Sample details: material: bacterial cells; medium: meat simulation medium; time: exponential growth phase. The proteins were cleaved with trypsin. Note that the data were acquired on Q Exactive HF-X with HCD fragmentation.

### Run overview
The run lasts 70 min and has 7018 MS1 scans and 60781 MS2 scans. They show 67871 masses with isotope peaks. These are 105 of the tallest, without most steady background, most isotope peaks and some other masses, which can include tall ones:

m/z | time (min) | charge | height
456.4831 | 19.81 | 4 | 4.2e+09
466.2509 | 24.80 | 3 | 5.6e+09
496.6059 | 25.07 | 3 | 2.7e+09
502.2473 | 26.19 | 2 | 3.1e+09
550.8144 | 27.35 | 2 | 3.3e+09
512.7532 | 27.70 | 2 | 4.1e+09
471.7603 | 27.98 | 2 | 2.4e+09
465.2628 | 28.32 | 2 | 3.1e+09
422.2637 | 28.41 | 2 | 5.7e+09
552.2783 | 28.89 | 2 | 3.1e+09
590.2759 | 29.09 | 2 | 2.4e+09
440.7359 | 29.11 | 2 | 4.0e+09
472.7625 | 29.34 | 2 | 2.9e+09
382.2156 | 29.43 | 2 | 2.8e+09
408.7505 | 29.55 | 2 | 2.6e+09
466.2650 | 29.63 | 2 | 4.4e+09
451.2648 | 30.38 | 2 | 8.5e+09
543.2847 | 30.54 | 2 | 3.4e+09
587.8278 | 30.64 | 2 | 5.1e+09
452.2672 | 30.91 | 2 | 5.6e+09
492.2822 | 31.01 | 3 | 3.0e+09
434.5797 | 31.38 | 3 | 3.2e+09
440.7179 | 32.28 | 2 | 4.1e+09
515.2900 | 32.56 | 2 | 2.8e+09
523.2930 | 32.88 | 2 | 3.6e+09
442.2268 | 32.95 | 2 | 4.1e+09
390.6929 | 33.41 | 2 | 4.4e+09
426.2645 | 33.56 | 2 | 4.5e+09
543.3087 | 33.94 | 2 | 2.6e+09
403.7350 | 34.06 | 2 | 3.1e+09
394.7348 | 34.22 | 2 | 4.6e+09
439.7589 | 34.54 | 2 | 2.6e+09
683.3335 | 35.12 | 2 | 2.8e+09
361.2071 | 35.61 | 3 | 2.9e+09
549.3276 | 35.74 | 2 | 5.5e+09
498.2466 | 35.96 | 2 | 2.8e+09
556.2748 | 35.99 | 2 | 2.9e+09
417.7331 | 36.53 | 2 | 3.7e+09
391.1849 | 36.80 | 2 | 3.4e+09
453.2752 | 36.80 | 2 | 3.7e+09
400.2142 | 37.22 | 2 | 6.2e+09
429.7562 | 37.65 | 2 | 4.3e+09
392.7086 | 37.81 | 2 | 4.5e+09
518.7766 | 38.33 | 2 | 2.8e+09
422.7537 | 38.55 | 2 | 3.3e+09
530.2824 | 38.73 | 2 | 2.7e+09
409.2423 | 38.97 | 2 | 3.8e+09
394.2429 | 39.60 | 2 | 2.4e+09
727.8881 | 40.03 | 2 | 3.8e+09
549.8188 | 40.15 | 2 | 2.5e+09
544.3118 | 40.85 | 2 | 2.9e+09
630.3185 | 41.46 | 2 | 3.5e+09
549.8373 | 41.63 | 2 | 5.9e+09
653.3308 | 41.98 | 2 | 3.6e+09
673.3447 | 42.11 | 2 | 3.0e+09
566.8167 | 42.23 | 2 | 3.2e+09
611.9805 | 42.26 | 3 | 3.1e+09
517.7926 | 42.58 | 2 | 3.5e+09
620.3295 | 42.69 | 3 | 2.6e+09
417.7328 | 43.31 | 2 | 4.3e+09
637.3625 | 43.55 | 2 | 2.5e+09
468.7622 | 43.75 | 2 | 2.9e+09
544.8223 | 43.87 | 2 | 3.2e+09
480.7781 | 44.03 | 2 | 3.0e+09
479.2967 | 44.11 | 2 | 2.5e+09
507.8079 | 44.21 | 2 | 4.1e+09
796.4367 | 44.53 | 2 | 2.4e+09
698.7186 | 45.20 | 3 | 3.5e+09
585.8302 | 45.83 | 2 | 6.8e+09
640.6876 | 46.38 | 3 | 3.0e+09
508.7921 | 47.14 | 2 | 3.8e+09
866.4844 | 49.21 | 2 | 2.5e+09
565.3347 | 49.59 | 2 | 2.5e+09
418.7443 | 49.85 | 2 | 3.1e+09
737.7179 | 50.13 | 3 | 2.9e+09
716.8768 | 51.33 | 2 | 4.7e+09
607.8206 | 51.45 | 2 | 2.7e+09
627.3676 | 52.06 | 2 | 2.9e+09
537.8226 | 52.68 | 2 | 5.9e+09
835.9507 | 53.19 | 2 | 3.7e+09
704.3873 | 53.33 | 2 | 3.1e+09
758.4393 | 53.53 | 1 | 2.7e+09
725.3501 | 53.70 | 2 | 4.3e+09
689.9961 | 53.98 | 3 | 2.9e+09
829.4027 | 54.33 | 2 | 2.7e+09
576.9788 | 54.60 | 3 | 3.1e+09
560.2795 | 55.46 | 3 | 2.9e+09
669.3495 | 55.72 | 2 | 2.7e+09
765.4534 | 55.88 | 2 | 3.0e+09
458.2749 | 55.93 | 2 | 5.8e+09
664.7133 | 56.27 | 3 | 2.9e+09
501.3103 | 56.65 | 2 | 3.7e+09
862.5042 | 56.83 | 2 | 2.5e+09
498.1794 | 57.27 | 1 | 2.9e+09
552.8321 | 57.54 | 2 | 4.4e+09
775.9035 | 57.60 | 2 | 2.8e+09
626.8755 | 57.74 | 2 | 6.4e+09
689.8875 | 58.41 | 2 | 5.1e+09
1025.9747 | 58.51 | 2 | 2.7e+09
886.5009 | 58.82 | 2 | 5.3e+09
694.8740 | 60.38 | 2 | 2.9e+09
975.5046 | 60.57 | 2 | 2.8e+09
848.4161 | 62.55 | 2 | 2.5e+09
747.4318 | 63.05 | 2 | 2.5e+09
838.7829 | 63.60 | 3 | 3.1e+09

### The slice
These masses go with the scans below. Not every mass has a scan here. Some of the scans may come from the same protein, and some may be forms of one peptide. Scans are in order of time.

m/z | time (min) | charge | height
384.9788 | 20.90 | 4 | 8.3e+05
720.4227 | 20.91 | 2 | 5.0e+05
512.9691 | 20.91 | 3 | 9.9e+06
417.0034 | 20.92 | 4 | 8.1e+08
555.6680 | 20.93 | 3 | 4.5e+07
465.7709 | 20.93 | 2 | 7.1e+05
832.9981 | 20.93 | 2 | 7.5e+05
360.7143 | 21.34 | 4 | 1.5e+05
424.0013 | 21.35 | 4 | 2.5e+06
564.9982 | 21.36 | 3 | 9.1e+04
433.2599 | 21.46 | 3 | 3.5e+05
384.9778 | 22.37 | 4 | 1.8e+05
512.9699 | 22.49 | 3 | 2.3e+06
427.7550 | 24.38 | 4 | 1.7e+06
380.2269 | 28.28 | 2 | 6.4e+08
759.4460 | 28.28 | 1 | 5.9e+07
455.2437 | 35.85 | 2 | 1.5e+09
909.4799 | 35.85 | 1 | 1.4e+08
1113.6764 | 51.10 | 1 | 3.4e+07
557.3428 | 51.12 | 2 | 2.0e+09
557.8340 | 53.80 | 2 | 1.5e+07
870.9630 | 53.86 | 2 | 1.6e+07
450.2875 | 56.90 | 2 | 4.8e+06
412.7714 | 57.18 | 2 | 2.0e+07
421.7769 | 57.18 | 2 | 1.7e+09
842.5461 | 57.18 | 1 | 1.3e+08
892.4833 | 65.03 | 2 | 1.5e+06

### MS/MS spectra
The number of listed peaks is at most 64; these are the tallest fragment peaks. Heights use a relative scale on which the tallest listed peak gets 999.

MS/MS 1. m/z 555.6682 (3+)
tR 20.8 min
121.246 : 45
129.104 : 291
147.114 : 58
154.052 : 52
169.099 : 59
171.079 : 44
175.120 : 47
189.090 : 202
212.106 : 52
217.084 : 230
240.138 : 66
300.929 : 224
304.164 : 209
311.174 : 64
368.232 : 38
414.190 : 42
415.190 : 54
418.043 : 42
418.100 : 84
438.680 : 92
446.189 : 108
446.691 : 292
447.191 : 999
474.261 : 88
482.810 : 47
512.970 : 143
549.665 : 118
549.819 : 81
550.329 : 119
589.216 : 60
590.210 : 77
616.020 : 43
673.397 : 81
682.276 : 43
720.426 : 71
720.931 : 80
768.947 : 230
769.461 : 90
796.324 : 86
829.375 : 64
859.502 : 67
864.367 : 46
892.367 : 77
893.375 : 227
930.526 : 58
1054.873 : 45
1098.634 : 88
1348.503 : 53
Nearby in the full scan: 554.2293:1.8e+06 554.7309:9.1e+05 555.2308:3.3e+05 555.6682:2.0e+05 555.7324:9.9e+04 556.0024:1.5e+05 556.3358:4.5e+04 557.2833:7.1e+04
What each peak is:
147.11: y1 +K
474.26: y4 +PTE
673.40: y6 +AK
859.50: y8 +SV
930.53: y9 +A
1098.63: y11 +PA
549.82: y11++
720.43: y15++
768.95: y16++ +P
512.97: y16+++
368.23: b4
129.10: y1-H2O
550.33: b6-NH3
549.67: precursor-H2O+++
720.93: y15++ M+1
Sequences that fit:
- KPAAAKPAASVAKPTEK: 99%
Protein: Small ribosomal subunit protein bS16 (rpsP, A0A9Q3XUV9)

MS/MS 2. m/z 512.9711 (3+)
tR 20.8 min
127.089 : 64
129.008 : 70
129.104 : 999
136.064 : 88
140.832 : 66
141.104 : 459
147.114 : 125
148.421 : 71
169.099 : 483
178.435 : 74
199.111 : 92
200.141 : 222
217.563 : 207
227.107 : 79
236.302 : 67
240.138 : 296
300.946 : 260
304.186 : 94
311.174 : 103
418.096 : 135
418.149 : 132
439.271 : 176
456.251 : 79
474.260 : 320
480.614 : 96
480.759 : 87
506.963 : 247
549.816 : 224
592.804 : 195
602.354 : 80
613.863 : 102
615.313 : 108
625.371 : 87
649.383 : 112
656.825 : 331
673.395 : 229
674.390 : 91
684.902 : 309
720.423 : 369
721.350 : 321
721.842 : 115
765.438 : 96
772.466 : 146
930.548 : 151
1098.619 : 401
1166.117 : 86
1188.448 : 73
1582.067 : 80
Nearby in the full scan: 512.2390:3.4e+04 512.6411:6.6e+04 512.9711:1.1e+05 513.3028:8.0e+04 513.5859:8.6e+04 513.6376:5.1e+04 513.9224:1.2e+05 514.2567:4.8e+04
Relative to scan 1, the neutral mass is about 128.09 Da lighter. Recurring here: that scan's y1, y4, y6, y11, y11++ and y15++. Moved by the same mass: that scan's b4 to 240.14 (b3 here).
What each peak is:
147.11: y1 +K
474.26: y4 +PTE
602.35: y5 +K
673.40: y6 +A
772.47: y7 +V
1098.62: y11
549.82: y11++
613.86: y12++ +K
649.38: y13++ +A
684.90: y14++ +A
720.42: y15++ +A
480.61: y15+++
169.10: b2 +PA
240.14: b3 +A
311.17: b4 +A
439.27: b5 +K
304.19: b7++ +PA
765.44: b9 +AS
129.10: y1-H2O
456.25: y4-H2O
141.10: a2
506.96: precursor-H2O+++
199.11: int PT
200.14: int AK
Sequences that fit:
- PAAAKPAASVAKPTEK: 99%
Protein: Small ribosomal subunit protein bS16 (rpsP, A0A9Q3XUV9)

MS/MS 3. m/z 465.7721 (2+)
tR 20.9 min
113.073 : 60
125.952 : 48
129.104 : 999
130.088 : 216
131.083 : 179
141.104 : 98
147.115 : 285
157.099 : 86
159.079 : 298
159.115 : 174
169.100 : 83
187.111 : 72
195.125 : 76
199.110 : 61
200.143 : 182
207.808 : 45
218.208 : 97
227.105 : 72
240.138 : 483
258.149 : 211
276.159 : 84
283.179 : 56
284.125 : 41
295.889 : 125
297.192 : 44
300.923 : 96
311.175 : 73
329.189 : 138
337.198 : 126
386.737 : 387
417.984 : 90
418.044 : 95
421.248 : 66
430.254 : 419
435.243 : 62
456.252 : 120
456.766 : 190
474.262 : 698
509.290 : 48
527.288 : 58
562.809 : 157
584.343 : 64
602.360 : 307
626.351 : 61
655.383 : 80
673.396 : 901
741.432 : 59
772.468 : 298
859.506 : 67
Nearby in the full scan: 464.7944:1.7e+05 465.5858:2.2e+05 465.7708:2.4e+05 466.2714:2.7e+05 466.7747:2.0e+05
Compared with scan 2, this peptide measures about 606.36 Da lighter. The two peak together, so the shorter may have broken off the longer in the ion source. The peaks in common include that scan's y1, y4, y5, y6 and y7. Moved by the same mass: that scan's b9 to 159.08 (b2 here).
What each peak is:
147.12: y1 +K
276.16: y2 +E
474.26: y4 +PT
602.36: y5 +K
673.40: y6 +A
337.20: y6++
772.47: y7 +V
386.74: y7++
859.51: y8 +S
430.25: y8++
159.08: b2 +AS
258.15: b3 +V
329.19: b4 +A
655.38: b7 +KPT
129.10: y1-H2O
130.09: y1-NH3
456.25: y4-H2O
584.34: y5-H2O
421.25: y8-H2O++
240.14: b3-H2O
311.18: b4-H2O
131.08: a2
456.77: precursor-H2O++
159.12: int SV-CO
169.10: int SV-H2O
187.11: int SV
199.11: int PT
200.14: int AK
Sequences that fit:
- ASVAKPTEK: 99%
Protein: Small ribosomal subunit protein bS16 (rpsP, A0A9Q3XUV9)

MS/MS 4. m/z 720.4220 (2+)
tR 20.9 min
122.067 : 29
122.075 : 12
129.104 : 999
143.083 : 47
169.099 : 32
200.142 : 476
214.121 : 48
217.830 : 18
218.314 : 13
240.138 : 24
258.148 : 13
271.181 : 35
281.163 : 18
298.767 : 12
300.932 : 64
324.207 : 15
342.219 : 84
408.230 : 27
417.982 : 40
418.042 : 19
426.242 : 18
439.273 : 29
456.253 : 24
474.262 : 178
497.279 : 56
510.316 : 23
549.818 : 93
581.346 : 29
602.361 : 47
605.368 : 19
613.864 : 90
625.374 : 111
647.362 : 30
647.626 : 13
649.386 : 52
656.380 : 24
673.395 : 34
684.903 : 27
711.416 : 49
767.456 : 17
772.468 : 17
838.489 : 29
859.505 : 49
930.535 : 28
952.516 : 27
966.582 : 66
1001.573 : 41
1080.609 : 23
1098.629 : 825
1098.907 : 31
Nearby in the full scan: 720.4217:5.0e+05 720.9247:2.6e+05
Relative to scan 2, this peptide measures about 97.06 Da lighter. The two peak together, so the shorter may have broken off the longer in the ion source. The peaks in common include that scan's y5, y6, y7, y11, y11++, y12++, y13++ and y14++. Shifted by that mass: that scan's b5 to 342.22 (b4 here).
What each peak is:
474.26: y4
602.36: y5 +K
673.40: y6 +A
772.47: y7 +V
859.51: y8 +S
930.54: y9 +A
1001.57: y10 +A
1098.63: y11 +P
549.82: y11++
613.86: y12++ +K
649.39: y13++ +A
684.90: y14++ +A
143.08: b2 +AA
214.12: b3 +A
342.22: b4 +K
439.27: b5 +P
510.32: b6 +A
581.35: b7 +A
767.46: b9 +SV
838.49: b10 +A
966.58: b11 +K
647.36: b14++ +PTE
129.10: y1-H2O
258.15: y2-H2O
456.25: y4-H2O
1080.61: y11-H2O
324.21: b4-H2O
711.42: precursor-H2O++
169.10: int PA
200.14: int AK
240.14: int PAA
271.18: int AAK
426.24: int PAASV
497.28: int PAASVA
Sequences that fit:
- AAAKPAASVAKPTEK: 99%
Protein: Small ribosomal subunit protein bS16 (rpsP, A0A9Q3XUV9)

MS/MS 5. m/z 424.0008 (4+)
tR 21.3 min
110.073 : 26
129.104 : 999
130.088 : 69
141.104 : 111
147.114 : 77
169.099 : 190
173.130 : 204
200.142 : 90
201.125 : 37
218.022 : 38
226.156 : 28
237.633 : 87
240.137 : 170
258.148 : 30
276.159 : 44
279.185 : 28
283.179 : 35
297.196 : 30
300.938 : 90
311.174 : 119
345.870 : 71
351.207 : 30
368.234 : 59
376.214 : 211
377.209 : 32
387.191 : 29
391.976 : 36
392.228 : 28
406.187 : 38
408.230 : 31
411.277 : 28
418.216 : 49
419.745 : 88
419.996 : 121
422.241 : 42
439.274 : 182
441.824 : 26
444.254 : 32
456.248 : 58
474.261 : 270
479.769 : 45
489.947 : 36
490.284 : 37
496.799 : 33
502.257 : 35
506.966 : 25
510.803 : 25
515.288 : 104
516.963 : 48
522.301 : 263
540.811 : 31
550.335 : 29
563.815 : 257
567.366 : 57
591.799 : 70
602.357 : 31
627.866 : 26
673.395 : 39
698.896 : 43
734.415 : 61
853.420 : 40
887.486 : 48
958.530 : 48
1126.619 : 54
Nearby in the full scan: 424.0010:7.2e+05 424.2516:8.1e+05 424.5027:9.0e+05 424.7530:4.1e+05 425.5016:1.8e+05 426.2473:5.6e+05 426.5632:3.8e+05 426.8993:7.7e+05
Against scan 1, the neutral mass is about 27.99 Da heavier. Shared peaks include that scan's b4, y1, y4 and y6. Shifted by that mass, divided by the ion's charge: scan 1's y8 to 887.49, y9 to 958.53, y11 to 1126.62, y11++ to 563.82, y15++ to 734.42.
What each peak is:
147.11: y1 +K
276.16: y2 +E
377.21: y3 +T
474.26: y4 +P
237.63: y4++
602.36: y5 +K
673.40: y6 +A
887.49: y8 +S[+27.9949]V
444.25: y8++
958.53: y9 +A
479.77: y9++
515.29: y10++ +A
1126.62: y11 +P
563.82: y11++
376.21: y11+++
627.87: y12++ +K
698.90: y14++ +AA
734.42: y15++ +A
489.95: y15+++
522.30: y16+++ +P
391.98: y16++++
226.16: b2 +KP
297.20: b3 +A
368.23: b4 +A
439.27: b5 +A
567.37: b6 +K
510.80: b11++
129.10: y1-H2O
130.09: y1-NH3
258.15: y2-H2O
456.25: y4-H2O
279.19: b3-H2O
351.21: b4-NH3
422.24: b5-NH3
550.34: b6-NH3
411.28: a5
419.75: precursor-NH3++++
141.10: int PA-CO
169.10: int PA
200.14: int AK
240.14: int PAA
311.17: int PAAA
392.23: y16++++ M+1
420.00: precursor-NH3++++ M+1
490.28: y15+++ M+1
Sequences that fit:
- KPAAAKPAAS[+27.9949]VAKPTEK: 90%
Protein: Small ribosomal subunit protein bS16 (rpsP, A0A9Q3XUV9)

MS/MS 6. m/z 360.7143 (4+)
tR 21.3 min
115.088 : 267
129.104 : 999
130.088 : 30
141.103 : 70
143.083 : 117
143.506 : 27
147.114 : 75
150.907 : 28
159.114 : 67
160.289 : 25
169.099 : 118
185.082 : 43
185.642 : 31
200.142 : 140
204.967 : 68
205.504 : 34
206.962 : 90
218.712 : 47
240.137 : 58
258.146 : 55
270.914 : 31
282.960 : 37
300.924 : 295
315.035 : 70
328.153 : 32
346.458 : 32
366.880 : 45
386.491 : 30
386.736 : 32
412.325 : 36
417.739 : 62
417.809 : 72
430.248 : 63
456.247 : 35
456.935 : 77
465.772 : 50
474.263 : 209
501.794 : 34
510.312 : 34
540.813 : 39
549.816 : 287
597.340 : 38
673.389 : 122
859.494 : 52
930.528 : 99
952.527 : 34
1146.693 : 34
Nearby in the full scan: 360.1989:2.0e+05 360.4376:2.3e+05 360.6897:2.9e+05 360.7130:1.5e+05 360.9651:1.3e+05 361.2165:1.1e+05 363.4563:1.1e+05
The same neutral mass as scan 4, at another charge and at about the same time. The peaks in common include that scan's b2, b6, y4, y6, y8, y9 and y11++.
What each peak is:
147.11: y1 +K
474.26: y4 +PTE
673.39: y6 +AK
386.74: y7++ +V
859.49: y8 +S
430.25: y8++
930.53: y9 +A
465.77: y9++
549.82: y11++ +PA
366.88: y11+++
456.94: y14+++ +AAK
143.08: b2 +AA
510.31: b6
129.10: y1-H2O
130.09: y1-NH3
258.15: y2-H2O
456.25: y4-H2O
540.81: y11-H2O++
1146.69: b13-H2O
115.09: a2
240.14: int PAA
328.15: int PTE
Sequences that fit:
- AAAKPAASVAKPTEK: 99%
Protein: Small ribosomal subunit protein bS16 (rpsP, A0A9Q3XUV9)

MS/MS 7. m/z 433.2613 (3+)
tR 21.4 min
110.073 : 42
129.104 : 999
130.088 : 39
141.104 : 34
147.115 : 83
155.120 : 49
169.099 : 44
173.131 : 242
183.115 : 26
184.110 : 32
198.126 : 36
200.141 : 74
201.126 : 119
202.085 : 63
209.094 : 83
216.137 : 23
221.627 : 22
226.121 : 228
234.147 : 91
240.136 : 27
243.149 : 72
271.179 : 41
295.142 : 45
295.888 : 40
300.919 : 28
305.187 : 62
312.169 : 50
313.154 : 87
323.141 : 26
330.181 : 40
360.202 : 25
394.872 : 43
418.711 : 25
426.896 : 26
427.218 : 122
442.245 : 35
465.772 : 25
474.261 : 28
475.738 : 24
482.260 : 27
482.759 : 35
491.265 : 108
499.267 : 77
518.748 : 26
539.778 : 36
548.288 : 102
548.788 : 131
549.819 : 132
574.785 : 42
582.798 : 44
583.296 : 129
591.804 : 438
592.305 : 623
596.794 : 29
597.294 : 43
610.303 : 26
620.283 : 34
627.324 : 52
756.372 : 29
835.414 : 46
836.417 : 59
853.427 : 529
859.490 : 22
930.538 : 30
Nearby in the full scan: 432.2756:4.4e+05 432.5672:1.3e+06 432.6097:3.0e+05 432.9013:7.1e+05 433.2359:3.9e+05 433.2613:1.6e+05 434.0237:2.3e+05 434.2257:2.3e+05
Compared with scan 6, this peptide measures about 142.07 Da lighter. Recurring here: scan 6's y1, y4, y8, y9, y9++ and y11++.
What each peak is:
147.12: y1 +K
474.26: y4 +PTE
859.49: y8
930.54: y9 +A
465.77: y9++
549.82: y11++ +PA
200.14: b2 +AK
129.10: y1-H2O
130.09: y1-NH3
183.12: b2-NH3
Sequences that fit:
- AKPAASVAKPTEK: 60%
Protein: Small ribosomal subunit protein bS16 (rpsP, A0A9Q3XUV9), if the peptide is right

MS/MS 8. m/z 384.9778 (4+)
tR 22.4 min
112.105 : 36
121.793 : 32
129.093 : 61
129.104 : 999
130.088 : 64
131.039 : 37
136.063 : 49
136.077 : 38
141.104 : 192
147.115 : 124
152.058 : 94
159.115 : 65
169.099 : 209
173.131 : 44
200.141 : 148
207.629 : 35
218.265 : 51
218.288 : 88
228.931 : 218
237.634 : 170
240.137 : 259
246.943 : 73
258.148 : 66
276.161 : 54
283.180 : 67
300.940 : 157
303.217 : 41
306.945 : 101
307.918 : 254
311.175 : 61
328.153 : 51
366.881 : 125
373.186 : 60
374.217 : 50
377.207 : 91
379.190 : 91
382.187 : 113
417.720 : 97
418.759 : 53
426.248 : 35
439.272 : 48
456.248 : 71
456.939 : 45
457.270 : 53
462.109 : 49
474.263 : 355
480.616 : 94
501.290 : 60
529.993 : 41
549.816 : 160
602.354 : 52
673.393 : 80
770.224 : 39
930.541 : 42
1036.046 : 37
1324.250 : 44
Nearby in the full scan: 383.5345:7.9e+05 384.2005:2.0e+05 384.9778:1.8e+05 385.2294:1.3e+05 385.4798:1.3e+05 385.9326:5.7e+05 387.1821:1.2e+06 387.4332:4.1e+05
The same neutral mass as scan 2, at another charge, but 2 min later. The peaks in common include scan 2's b4, b5, y1, y4, y5, y6, y11++ and y15+++.
What each peak is:
147.12: y1 +K
276.16: y2 +E
377.21: y3 +T
474.26: y4 +P
237.63: y4++
602.35: y5 +K
673.39: y6 +A
930.54: y9 +ASV
501.29: y10++ +A
549.82: y11++ +P
366.88: y11+++
456.94: y14+++ +AAK
480.62: y15+++ +A
169.10: b2 +PA
240.14: b3 +A
311.18: b4 +A
439.27: b5 +K
129.10: y1-H2O
130.09: y1-NH3
258.15: y2-H2O
456.25: y4-H2O
374.22: b9-H2O++
141.10: a2
283.18: a4
200.14: int AK
328.15: int PTE
457.27: y14+++ M+1
Sequences that fit:
- PAAAKPAASVAKPTEK: 99%
Protein: Small ribosomal subunit protein bS16 (rpsP, A0A9Q3XUV9)

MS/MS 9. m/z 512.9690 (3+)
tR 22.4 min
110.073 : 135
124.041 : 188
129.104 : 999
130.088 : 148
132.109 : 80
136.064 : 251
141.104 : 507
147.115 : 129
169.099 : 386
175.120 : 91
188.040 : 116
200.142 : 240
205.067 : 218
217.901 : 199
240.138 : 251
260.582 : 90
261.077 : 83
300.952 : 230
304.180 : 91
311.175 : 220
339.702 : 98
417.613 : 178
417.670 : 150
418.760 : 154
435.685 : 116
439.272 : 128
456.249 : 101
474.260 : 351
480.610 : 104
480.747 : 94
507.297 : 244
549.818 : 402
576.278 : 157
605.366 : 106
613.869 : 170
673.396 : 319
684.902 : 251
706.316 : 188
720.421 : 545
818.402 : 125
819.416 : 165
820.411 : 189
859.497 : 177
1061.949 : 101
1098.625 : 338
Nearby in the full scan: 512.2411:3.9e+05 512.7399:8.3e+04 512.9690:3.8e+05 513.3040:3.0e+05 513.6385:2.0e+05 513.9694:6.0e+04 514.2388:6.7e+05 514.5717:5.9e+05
The same neutral mass as scan 8, in a different charge state and at about the same time. The peaks in common include scan 8's b2, b3, b4, b5, y1, y4, y6 and y11++.
What each peak is:
147.12: y1 +K
474.26: y4 +PTE
673.40: y6 +AK
859.50: y8 +SV
1098.63: y11 +PAA
549.82: y11++
613.87: y12++ +K
684.90: y14++ +AA
720.42: y15++ +A
169.10: b2 +PA
240.14: b3 +A
311.18: b4 +A
439.27: b5 +K
304.18: b7++ +PA
339.70: b8++ +A
129.10: y1-H2O
130.09: y1-NH3
456.25: y4-H2O
141.10: a2
507.30: precursor-NH3+++
200.14: int AK
Sequences that fit:
- PAAAKPAASVAKPTEK: 99%
Protein: Small ribosomal subunit protein bS16 (rpsP, A0A9Q3XUV9)

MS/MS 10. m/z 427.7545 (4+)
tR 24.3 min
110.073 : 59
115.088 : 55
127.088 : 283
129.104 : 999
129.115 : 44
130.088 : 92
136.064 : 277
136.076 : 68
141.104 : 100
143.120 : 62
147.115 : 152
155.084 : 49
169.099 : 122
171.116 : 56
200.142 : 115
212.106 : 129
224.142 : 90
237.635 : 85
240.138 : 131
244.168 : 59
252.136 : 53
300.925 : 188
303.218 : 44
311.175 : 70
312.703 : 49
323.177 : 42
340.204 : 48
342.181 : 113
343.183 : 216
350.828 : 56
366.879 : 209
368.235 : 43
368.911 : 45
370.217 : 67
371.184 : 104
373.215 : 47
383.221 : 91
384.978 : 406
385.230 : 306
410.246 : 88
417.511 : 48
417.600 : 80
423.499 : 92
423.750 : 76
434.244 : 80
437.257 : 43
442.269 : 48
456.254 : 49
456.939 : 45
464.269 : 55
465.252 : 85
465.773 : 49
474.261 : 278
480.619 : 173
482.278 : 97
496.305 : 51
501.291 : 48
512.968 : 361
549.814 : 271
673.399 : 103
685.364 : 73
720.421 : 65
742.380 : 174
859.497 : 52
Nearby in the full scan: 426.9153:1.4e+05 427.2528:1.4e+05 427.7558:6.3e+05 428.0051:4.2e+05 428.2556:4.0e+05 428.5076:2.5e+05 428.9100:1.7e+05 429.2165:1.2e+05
Against scan 1, this peptide measures about 43.01 Da heavier. The peaks in common include that scan's y1, y4, y6, y8, y11++, y15++ and y16+++.
What each peak is:
147.12: y1 +K
474.26: y4 +PTE
237.64: y4++
673.40: y6 +AK
859.50: y8 +SV
465.77: y9++ +A
501.29: y10++ +A
549.81: y11++ +P
366.88: y11+++
456.94: y14+++ +AAK
720.42: y15++ +A
480.62: y15+++
512.97: y16+++ +P
384.98: y16++++
340.20: b3 +[+43.0058]-KPA
482.28: b5 +AA
129.10: y1-H2O
130.09: y1-NH3
456.25: y4-H2O
252.14: b2-NH3
323.18: b3-NH3
464.27: b5-H2O
465.25: b5-NH3
423.50: precursor-NH3++++
240.14: int PAA
311.18: int PAAA
368.24: int AAKP
385.23: y16++++ M+1
423.75: precursor-NH3++++ M+1
Sequences that fit:
- [+43.0058]-KPAAAKPAASVAKPTEK: 75%
Protein: Small ribosomal subunit protein bS16 (rpsP, A0A9Q3XUV9), if the peptide is right

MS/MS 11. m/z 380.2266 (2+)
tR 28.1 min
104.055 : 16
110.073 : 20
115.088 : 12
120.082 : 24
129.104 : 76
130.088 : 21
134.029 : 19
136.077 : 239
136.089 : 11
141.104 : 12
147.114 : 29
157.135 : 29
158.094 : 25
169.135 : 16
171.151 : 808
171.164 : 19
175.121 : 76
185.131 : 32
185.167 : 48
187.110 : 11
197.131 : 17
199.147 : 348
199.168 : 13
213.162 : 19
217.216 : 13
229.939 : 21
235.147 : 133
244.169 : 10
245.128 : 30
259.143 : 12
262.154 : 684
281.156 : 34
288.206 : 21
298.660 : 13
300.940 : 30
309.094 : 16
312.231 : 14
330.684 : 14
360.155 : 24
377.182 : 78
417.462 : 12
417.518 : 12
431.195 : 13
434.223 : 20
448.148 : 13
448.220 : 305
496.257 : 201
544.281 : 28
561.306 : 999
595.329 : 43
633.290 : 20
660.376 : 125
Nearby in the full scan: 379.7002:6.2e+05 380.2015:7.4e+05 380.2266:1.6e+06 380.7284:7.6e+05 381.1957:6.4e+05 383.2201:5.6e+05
What each peak is:
175.12: y1 +R
262.15: y2 +S
377.18: y3 +D
448.22: y4 +A
561.31: y5 +I
281.16: y5++
660.38: y6 +V
199.15: b2 +VV
312.23: b3 +I
158.09: y1-NH3
245.13: y2-NH3
360.16: y3-NH3
431.20: y4-NH3
544.28: y5-NH3
171.15: a2
157.14: int IA-CO
185.13: int IA
185.17: int VI-CO
213.16: int VI
Sequences that fit:
- VVIADSR: 99%
Protein: Small ribosomal subunit protein bS16 (rpsP, A0A9Q3XUV9)

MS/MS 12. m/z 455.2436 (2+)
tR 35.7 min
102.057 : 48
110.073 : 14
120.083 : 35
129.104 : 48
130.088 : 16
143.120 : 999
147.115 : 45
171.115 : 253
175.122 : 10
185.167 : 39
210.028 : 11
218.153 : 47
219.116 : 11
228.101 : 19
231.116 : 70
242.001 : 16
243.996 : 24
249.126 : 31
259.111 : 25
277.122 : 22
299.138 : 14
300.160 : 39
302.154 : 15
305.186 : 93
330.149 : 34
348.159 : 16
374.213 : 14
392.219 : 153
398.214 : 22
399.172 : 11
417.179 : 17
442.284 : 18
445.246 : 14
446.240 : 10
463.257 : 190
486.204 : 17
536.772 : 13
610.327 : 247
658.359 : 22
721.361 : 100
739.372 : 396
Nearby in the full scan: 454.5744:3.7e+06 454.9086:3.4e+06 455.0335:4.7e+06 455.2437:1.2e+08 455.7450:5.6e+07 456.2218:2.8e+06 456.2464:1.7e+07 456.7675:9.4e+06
What each peak is:
147.12: y1 +K
218.15: y2 +A
305.19: y3 +S
392.22: y4 +S
463.26: y5 +A
610.33: y6 +F
739.37: y7 +E
171.12: b2 +GI
300.16: b3 +E
129.10: y1-H2O
130.09: y1-NH3
374.21: y4-H2O
445.25: y5-H2O
721.36: y7-H2O
143.12: a2
446.24: precursor-H2O++
219.12: int FA
249.13: int EF-CO
259.11: int EF-H2O
277.12: int EF
330.15: int EFA-H2O
348.16: int EFA
102.06: Imm-E
120.08: Imm-F
Sequences that fit:
- GIEFASSAK: 99%
Protein: Small ribosomal subunit protein bS16 (rpsP, A0A9Q3XUV9)

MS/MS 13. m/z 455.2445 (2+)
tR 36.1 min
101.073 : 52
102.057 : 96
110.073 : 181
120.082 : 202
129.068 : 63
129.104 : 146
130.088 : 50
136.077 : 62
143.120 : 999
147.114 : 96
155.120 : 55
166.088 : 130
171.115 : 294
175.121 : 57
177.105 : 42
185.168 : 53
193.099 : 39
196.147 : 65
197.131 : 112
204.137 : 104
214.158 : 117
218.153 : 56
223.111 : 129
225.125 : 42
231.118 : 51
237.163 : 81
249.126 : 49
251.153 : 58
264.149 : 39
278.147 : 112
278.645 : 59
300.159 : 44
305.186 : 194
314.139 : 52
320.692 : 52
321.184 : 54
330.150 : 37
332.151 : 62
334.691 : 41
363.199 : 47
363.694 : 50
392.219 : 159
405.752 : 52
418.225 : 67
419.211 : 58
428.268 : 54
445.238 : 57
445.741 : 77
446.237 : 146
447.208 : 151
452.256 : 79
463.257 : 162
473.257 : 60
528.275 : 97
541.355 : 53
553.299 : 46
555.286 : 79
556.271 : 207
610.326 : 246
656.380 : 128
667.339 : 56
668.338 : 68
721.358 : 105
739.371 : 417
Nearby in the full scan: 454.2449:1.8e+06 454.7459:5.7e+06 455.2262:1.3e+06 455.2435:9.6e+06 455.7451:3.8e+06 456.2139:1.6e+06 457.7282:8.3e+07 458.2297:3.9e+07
Same precursor as scan 12 and at about the same time. Shared peaks include that scan's b3, y1, y2, y3, y4, y5, y6 and y7.
What each peak is:
147.11: y1 +K
218.15: y2 +A
305.19: y3 +S
392.22: y4 +S
463.26: y5 +A
610.33: y6 +F
739.37: y7 +E
171.12: b2 +GI
300.16: b3 +E
129.10: y1-H2O
130.09: y1-NH3
721.36: y7-H2O
143.12: a2
446.24: precursor-H2O++
102.06: Imm-E
120.08: Imm-F
Sequences that fit:
- GIEFASSAK: 99%
Protein: Small ribosomal subunit protein bS16 (rpsP, A0A9Q3XUV9)

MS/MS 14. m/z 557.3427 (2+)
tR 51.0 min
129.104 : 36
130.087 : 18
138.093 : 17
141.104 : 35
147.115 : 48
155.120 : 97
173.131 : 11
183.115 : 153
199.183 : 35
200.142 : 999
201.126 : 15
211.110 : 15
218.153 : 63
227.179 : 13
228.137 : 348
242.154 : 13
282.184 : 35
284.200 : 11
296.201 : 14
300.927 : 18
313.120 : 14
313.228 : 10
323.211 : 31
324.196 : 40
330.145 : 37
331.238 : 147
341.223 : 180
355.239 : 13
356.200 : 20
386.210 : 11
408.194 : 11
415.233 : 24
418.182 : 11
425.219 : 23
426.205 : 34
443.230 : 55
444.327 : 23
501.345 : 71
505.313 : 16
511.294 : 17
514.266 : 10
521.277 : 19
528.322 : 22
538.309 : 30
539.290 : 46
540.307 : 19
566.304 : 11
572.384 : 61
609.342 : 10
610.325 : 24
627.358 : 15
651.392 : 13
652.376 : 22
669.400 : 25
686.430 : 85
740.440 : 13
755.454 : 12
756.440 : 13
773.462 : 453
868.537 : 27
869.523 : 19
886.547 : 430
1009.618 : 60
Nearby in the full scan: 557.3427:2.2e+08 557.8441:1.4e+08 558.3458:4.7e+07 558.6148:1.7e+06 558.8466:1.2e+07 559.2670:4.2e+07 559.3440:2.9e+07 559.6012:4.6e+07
What each peak is:
147.12: y1 +K
218.15: y2 +A
331.24: y3 +L
444.33: y4 +I
501.35: y5 +G
572.38: y6 +A
686.43: y7 +N
773.46: y8 +S
886.55: y9 +L
228.14: b2 +NL
341.22: b3 +L
129.10: y1-H2O
130.09: y1-NH3
201.13: y2-NH3
669.40: y7-NH3
755.45: y8-H2O
756.44: y8-NH3
868.54: y9-H2O
869.52: y9-NH3
211.11: b2-NH3
323.21: b3-H2O
324.20: b3-NH3
200.14: a2
313.23: a3
199.18: int LL-CO
227.18: int LL
242.15: int AGI
284.20: int GIL
330.15: int SNAG
355.24: int AGIL
356.20: int NAGI
386.21: int LSNA
Sequences that fit:
- NLLSNAGILAK: 99%
Protein: Small ribosomal subunit protein bS16 (rpsP, A0A9Q3XUV9)

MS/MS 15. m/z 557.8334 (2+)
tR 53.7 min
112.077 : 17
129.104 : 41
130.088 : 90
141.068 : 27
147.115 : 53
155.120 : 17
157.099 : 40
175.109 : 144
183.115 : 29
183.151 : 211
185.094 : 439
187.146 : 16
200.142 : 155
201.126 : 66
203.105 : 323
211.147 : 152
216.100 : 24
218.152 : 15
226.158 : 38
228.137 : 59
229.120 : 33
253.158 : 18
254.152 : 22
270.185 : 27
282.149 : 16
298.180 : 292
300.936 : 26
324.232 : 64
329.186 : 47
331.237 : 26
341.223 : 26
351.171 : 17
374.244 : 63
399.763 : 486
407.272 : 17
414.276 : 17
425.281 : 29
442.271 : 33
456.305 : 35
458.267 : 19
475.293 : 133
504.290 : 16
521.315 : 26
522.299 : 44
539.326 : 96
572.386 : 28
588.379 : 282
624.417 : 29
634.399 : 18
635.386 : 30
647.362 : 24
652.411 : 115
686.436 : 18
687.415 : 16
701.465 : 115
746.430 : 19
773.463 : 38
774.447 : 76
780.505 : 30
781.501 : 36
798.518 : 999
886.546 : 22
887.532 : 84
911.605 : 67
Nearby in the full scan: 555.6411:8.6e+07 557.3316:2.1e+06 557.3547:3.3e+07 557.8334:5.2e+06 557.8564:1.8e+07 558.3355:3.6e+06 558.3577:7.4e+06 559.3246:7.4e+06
Compared with scan 14, this peptide measures about 0.98 Da heavier. Recurring here: scan 14's b2, b3, y1, y2, y3 and y6. Shifted by that mass: that scan's y7 to 687.42, y8 to 774.45, y9 to 887.53.
What each peak is:
147.12: y1 +K
218.15: y2 +A
331.24: y3 +L
572.39: y6 +AGI
687.42: y7 +N[+0.9840]
774.45: y8 +S
887.53: y9 +L
228.14: b2 +NL
341.22: b3 +L
129.10: y1-H2O
130.09: y1-NH3
201.13: y2-NH3
200.14: a2
Sequences that fit:
- NLLSN[+0.9840]AGILAK: 90%
Protein: Small ribosomal subunit protein bS16 (rpsP, A0A9Q3XUV9)

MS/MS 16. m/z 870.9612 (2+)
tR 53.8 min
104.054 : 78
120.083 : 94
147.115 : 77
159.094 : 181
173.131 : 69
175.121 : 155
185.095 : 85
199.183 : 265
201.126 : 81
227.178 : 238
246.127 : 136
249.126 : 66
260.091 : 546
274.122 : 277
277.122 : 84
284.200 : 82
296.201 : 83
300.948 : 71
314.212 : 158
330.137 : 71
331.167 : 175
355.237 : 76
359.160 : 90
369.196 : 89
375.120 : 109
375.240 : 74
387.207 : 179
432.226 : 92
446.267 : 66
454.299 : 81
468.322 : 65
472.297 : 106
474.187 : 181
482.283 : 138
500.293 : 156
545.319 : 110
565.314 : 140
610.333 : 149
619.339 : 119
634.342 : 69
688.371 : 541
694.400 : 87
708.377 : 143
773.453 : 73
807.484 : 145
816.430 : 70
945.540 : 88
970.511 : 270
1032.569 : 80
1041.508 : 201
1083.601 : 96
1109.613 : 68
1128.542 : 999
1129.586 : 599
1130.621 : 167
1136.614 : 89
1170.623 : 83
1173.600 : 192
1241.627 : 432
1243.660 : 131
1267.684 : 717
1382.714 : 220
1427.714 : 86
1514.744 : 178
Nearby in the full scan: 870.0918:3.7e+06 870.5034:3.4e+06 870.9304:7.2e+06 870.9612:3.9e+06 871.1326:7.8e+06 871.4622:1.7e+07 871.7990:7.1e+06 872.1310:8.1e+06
What each peak is:
175.12: y1 +R
375.24: y3 +TV
688.37: y6 +PSE
816.43: y7 +Q
1041.51: y10 +N[-17.0265]GA
1128.54: y11 +S
1241.63: y12 +L
1427.71: y13 +W
1514.74: y14 +S
227.18: b2 +IL
314.21: b3 +S
500.29: b4 +W
296.20: b3-H2O
482.28: b4-H2O
199.18: a2
472.30: a4
369.20: int LSW-H2O
387.21: int LSW
159.09: Imm-W
Sequences that fit:
- ILSWLSN[-17.0265]GAQPSETVR: 70%
Protein: Small ribosomal subunit protein bS16 (rpsP, A0A9Q3XUV9), if the peptide is right

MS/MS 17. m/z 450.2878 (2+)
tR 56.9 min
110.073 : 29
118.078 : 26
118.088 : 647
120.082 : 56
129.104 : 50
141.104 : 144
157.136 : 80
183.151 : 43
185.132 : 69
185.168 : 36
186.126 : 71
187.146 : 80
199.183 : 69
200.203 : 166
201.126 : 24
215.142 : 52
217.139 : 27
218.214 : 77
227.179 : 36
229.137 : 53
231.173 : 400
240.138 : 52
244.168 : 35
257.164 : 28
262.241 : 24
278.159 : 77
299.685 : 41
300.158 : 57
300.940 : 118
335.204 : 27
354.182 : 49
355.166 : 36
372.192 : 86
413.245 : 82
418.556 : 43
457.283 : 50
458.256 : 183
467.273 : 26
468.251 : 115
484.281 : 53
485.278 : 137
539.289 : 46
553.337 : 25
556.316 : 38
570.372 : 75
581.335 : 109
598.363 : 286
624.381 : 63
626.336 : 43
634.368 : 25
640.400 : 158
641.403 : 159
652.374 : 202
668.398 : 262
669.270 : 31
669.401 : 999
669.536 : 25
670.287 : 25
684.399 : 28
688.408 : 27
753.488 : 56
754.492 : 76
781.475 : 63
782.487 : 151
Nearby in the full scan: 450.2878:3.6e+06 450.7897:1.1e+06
What each peak is:
118.09: y1 +V
231.17: y2 +L
186.13: b1 +[+57.0215]-K
257.16: b2 +A
372.19: b3 +D
485.28: b4 +L
598.36: b5 +L
299.69: b5++
669.40: b6 +A
335.20: b6++
782.49: b7 +L
240.14: b2-NH3
354.18: b3-H2O
355.17: b3-NH3
468.25: b4-NH3
581.34: b5-NH3
652.37: b6-NH3
457.28: a4
641.40: a6
754.49: a7
157.14: int LA-CO
185.13: int LA
199.18: int LL-CO
227.18: int LL
300.16: int ADL
413.25: int ADLL
Sequences that fit:
- [+57.0215]-KADLLALV: 75%
- K[+57.0215]ADLLALV: 10%
Localization is not certain.
Protein: Small ribosomal subunit protein bS16 (rpsP, A0A9Q3XUV9)

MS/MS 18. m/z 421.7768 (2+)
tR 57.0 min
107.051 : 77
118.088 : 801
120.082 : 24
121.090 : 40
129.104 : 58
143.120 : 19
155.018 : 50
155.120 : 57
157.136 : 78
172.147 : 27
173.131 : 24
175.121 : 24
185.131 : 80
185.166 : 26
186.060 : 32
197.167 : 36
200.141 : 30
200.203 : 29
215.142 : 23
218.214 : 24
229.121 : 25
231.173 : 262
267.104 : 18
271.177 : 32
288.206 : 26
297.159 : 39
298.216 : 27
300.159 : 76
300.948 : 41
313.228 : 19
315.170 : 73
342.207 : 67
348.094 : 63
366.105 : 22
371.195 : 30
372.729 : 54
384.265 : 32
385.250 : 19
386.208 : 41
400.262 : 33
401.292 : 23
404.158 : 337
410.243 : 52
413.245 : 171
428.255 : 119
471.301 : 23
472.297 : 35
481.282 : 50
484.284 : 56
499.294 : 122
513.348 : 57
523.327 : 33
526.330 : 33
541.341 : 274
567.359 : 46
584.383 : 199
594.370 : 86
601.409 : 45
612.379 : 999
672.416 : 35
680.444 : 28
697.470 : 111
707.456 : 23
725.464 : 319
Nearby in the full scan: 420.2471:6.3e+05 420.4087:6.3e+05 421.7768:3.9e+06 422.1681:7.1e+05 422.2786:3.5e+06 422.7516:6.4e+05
What each peak is:
118.09: y1 +V
231.17: y2 +L
200.14: b2 +KA
315.17: b3 +D
428.26: b4 +L
541.34: b5 +L
271.18: b5++
612.38: b6 +A
725.46: b7 +L
297.16: b3-H2O
410.24: b4-H2O
523.33: b5-H2O
594.37: b6-H2O
707.46: b7-H2O
172.15: a2
400.26: a4
513.35: a5
584.38: a6
697.47: a7
157.14: int LA-CO
185.13: int LA
229.12: int DL
298.22: int LLA
300.16: int ADL
342.21: int DLL
413.25: int ADLL
Sequences that fit:
- KADLLALV: 99%
Protein: Small ribosomal subunit protein bS16 (rpsP, A0A9Q3XUV9)

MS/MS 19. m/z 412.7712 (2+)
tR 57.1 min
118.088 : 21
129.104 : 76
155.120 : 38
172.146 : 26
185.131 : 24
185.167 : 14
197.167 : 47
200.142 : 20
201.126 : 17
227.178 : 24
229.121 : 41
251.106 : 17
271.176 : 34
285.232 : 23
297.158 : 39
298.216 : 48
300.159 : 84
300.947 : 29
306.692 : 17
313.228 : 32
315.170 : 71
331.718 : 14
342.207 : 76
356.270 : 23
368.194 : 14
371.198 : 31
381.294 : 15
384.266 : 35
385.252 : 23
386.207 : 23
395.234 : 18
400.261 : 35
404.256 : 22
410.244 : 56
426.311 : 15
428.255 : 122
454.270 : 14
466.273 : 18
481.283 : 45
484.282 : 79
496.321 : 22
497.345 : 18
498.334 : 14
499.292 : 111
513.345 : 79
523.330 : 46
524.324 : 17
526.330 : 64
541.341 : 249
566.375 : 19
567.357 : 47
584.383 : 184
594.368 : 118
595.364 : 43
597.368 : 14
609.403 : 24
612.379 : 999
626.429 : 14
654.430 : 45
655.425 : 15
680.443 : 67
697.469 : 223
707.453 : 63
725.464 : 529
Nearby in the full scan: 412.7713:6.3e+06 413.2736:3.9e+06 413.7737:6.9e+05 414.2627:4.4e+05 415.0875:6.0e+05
What each peak is: -
Sequences that fit: no confident match

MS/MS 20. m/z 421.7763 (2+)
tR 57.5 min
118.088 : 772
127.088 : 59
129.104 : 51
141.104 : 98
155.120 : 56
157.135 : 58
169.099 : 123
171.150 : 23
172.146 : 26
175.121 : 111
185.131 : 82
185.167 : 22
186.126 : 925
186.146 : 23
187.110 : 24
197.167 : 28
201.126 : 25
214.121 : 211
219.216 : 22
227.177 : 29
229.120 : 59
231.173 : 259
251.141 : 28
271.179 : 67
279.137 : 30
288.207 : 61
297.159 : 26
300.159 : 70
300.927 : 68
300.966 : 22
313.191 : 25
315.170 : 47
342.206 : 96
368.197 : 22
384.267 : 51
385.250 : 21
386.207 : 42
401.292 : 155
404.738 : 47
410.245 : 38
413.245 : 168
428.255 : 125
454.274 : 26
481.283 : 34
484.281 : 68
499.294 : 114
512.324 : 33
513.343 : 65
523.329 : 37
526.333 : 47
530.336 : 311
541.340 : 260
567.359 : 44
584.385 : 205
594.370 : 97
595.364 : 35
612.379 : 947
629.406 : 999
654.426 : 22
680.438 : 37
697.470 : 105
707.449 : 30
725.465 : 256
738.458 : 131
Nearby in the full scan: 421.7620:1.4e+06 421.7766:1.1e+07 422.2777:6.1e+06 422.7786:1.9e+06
The same precursor as scan 18 and at about the same time. The peaks in common include scan 18's b3, b4, b5, b6, b7, y1 and y2.
What each peak is:
118.09: y1 +V
231.17: y2 +L
315.17: b3 +KAD
428.26: b4 +L
541.34: b5 +L
612.38: b6 +A
725.47: b7 +L
297.16: b3-H2O
410.25: b4-H2O
523.33: b5-H2O
594.37: b6-H2O
707.45: b7-H2O
172.15: a2
513.34: a5
584.39: a6
697.47: a7
300.16: int ADL
342.21: int DLL
413.25: int ADLL
Sequences that fit:
- KADLLALV: 99%
Protein: Small ribosomal subunit protein bS16 (rpsP, A0A9Q3XUV9)

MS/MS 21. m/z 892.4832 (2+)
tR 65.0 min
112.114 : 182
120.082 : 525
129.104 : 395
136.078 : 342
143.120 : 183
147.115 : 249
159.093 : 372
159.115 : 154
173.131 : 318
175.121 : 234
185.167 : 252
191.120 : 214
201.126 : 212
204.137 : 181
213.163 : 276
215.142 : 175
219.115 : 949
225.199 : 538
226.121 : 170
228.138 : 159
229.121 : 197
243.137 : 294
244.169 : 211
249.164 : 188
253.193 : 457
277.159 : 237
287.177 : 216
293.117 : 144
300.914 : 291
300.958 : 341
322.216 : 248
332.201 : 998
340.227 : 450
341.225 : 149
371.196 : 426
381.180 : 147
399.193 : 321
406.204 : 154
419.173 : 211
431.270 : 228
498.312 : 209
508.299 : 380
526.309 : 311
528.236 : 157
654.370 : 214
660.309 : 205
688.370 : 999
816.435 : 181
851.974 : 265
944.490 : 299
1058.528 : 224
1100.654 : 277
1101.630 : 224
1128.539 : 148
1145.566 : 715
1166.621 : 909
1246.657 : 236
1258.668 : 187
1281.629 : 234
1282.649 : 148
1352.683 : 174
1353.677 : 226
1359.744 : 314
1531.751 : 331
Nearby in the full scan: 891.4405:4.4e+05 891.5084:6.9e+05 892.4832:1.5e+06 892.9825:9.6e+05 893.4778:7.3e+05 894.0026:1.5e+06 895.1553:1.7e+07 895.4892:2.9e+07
What each peak is:
175.12: y1 +R
688.37: y6
816.44: y7 +Q
944.49: y9 +GA
1058.53: y10 +N
1145.57: y11 +S
1531.75: y14 +SWL
253.19: b2 +[+26.0157]-IL
340.23: b3 +S
526.31: b4 +W
1128.54: y11-NH3
322.22: b3-H2O
508.30: b4-H2O
112.11: a1
225.20: a2
498.31: a4
159.09: Imm-W
Sequences that fit:
- [+26.0157]-ILSWLSNGAQPSETVR: 85%
Protein: Small ribosomal subunit protein bS16 (rpsP, A0A9Q3XUV9)

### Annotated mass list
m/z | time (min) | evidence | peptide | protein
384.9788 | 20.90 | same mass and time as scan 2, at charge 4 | PAAAKPAASVAKPTEK | rpsP
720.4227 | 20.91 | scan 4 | AAAKPAASVAKPTEK | rpsP
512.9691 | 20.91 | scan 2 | PAAAKPAASVAKPTEK | rpsP
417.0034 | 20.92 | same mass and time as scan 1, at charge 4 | KPAAAKPAASVAKPTEK | rpsP
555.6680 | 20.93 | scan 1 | KPAAAKPAASVAKPTEK | rpsP
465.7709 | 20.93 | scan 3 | ASVAKPTEK | rpsP
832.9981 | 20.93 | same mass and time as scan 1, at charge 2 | KPAAAKPAASVAKPTEK | rpsP
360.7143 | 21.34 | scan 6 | AAAKPAASVAKPTEK | rpsP
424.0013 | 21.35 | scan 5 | KPAAAKPAAS[+27.9949]VAKPTEK | rpsP
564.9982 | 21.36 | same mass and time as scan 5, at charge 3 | KPAAAKPAAS[+27.9949]VAKPTEK | rpsP
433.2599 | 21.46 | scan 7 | AKPAASVAKPTEK (uncertain) | rpsP, if the peptide is right
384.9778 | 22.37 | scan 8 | PAAAKPAASVAKPTEK | rpsP
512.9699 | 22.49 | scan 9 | PAAAKPAASVAKPTEK | rpsP
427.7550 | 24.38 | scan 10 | [+43.0058]-KPAAAKPAASVAKPTEK (uncertain) | rpsP, if the peptide is right
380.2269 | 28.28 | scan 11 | VVIADSR | rpsP
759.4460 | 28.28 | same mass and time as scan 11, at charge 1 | VVIADSR | rpsP
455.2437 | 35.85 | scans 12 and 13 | GIEFASSAK | rpsP
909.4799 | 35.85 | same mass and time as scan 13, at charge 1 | GIEFASSAK | rpsP
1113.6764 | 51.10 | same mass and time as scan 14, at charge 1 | NLLSNAGILAK | rpsP
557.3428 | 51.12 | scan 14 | NLLSNAGILAK | rpsP
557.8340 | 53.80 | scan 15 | NLLSN[+0.9840]AGILAK | rpsP
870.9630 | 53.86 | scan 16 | ILSWLSN[-17.0265]GAQPSETVR (uncertain) | rpsP, if the peptide is right
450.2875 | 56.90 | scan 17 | [+57.0215]-KADLLALV (site uncertain) | rpsP
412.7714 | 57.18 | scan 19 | unassigned | -
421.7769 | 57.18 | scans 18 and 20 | KADLLALV | rpsP
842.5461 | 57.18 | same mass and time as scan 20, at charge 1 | KADLLALV | rpsP
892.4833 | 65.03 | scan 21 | [+26.0157]-ILSWLSNGAQPSETVR | rpsP

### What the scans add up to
- Scans 1, 2, 3, 4, 5, 6, 8, 9, 11, 12, 13, 14, 15, 17, 18, 20 and 21: 9 peptides of Small ribosomal subunit protein bS16 (rpsP, A0A9Q3XUV9). These scans cover residues 20-26, 56-82, 91-107 and 121-137 of its 137 residues. Scans 7, 10 and 16 may belong here too.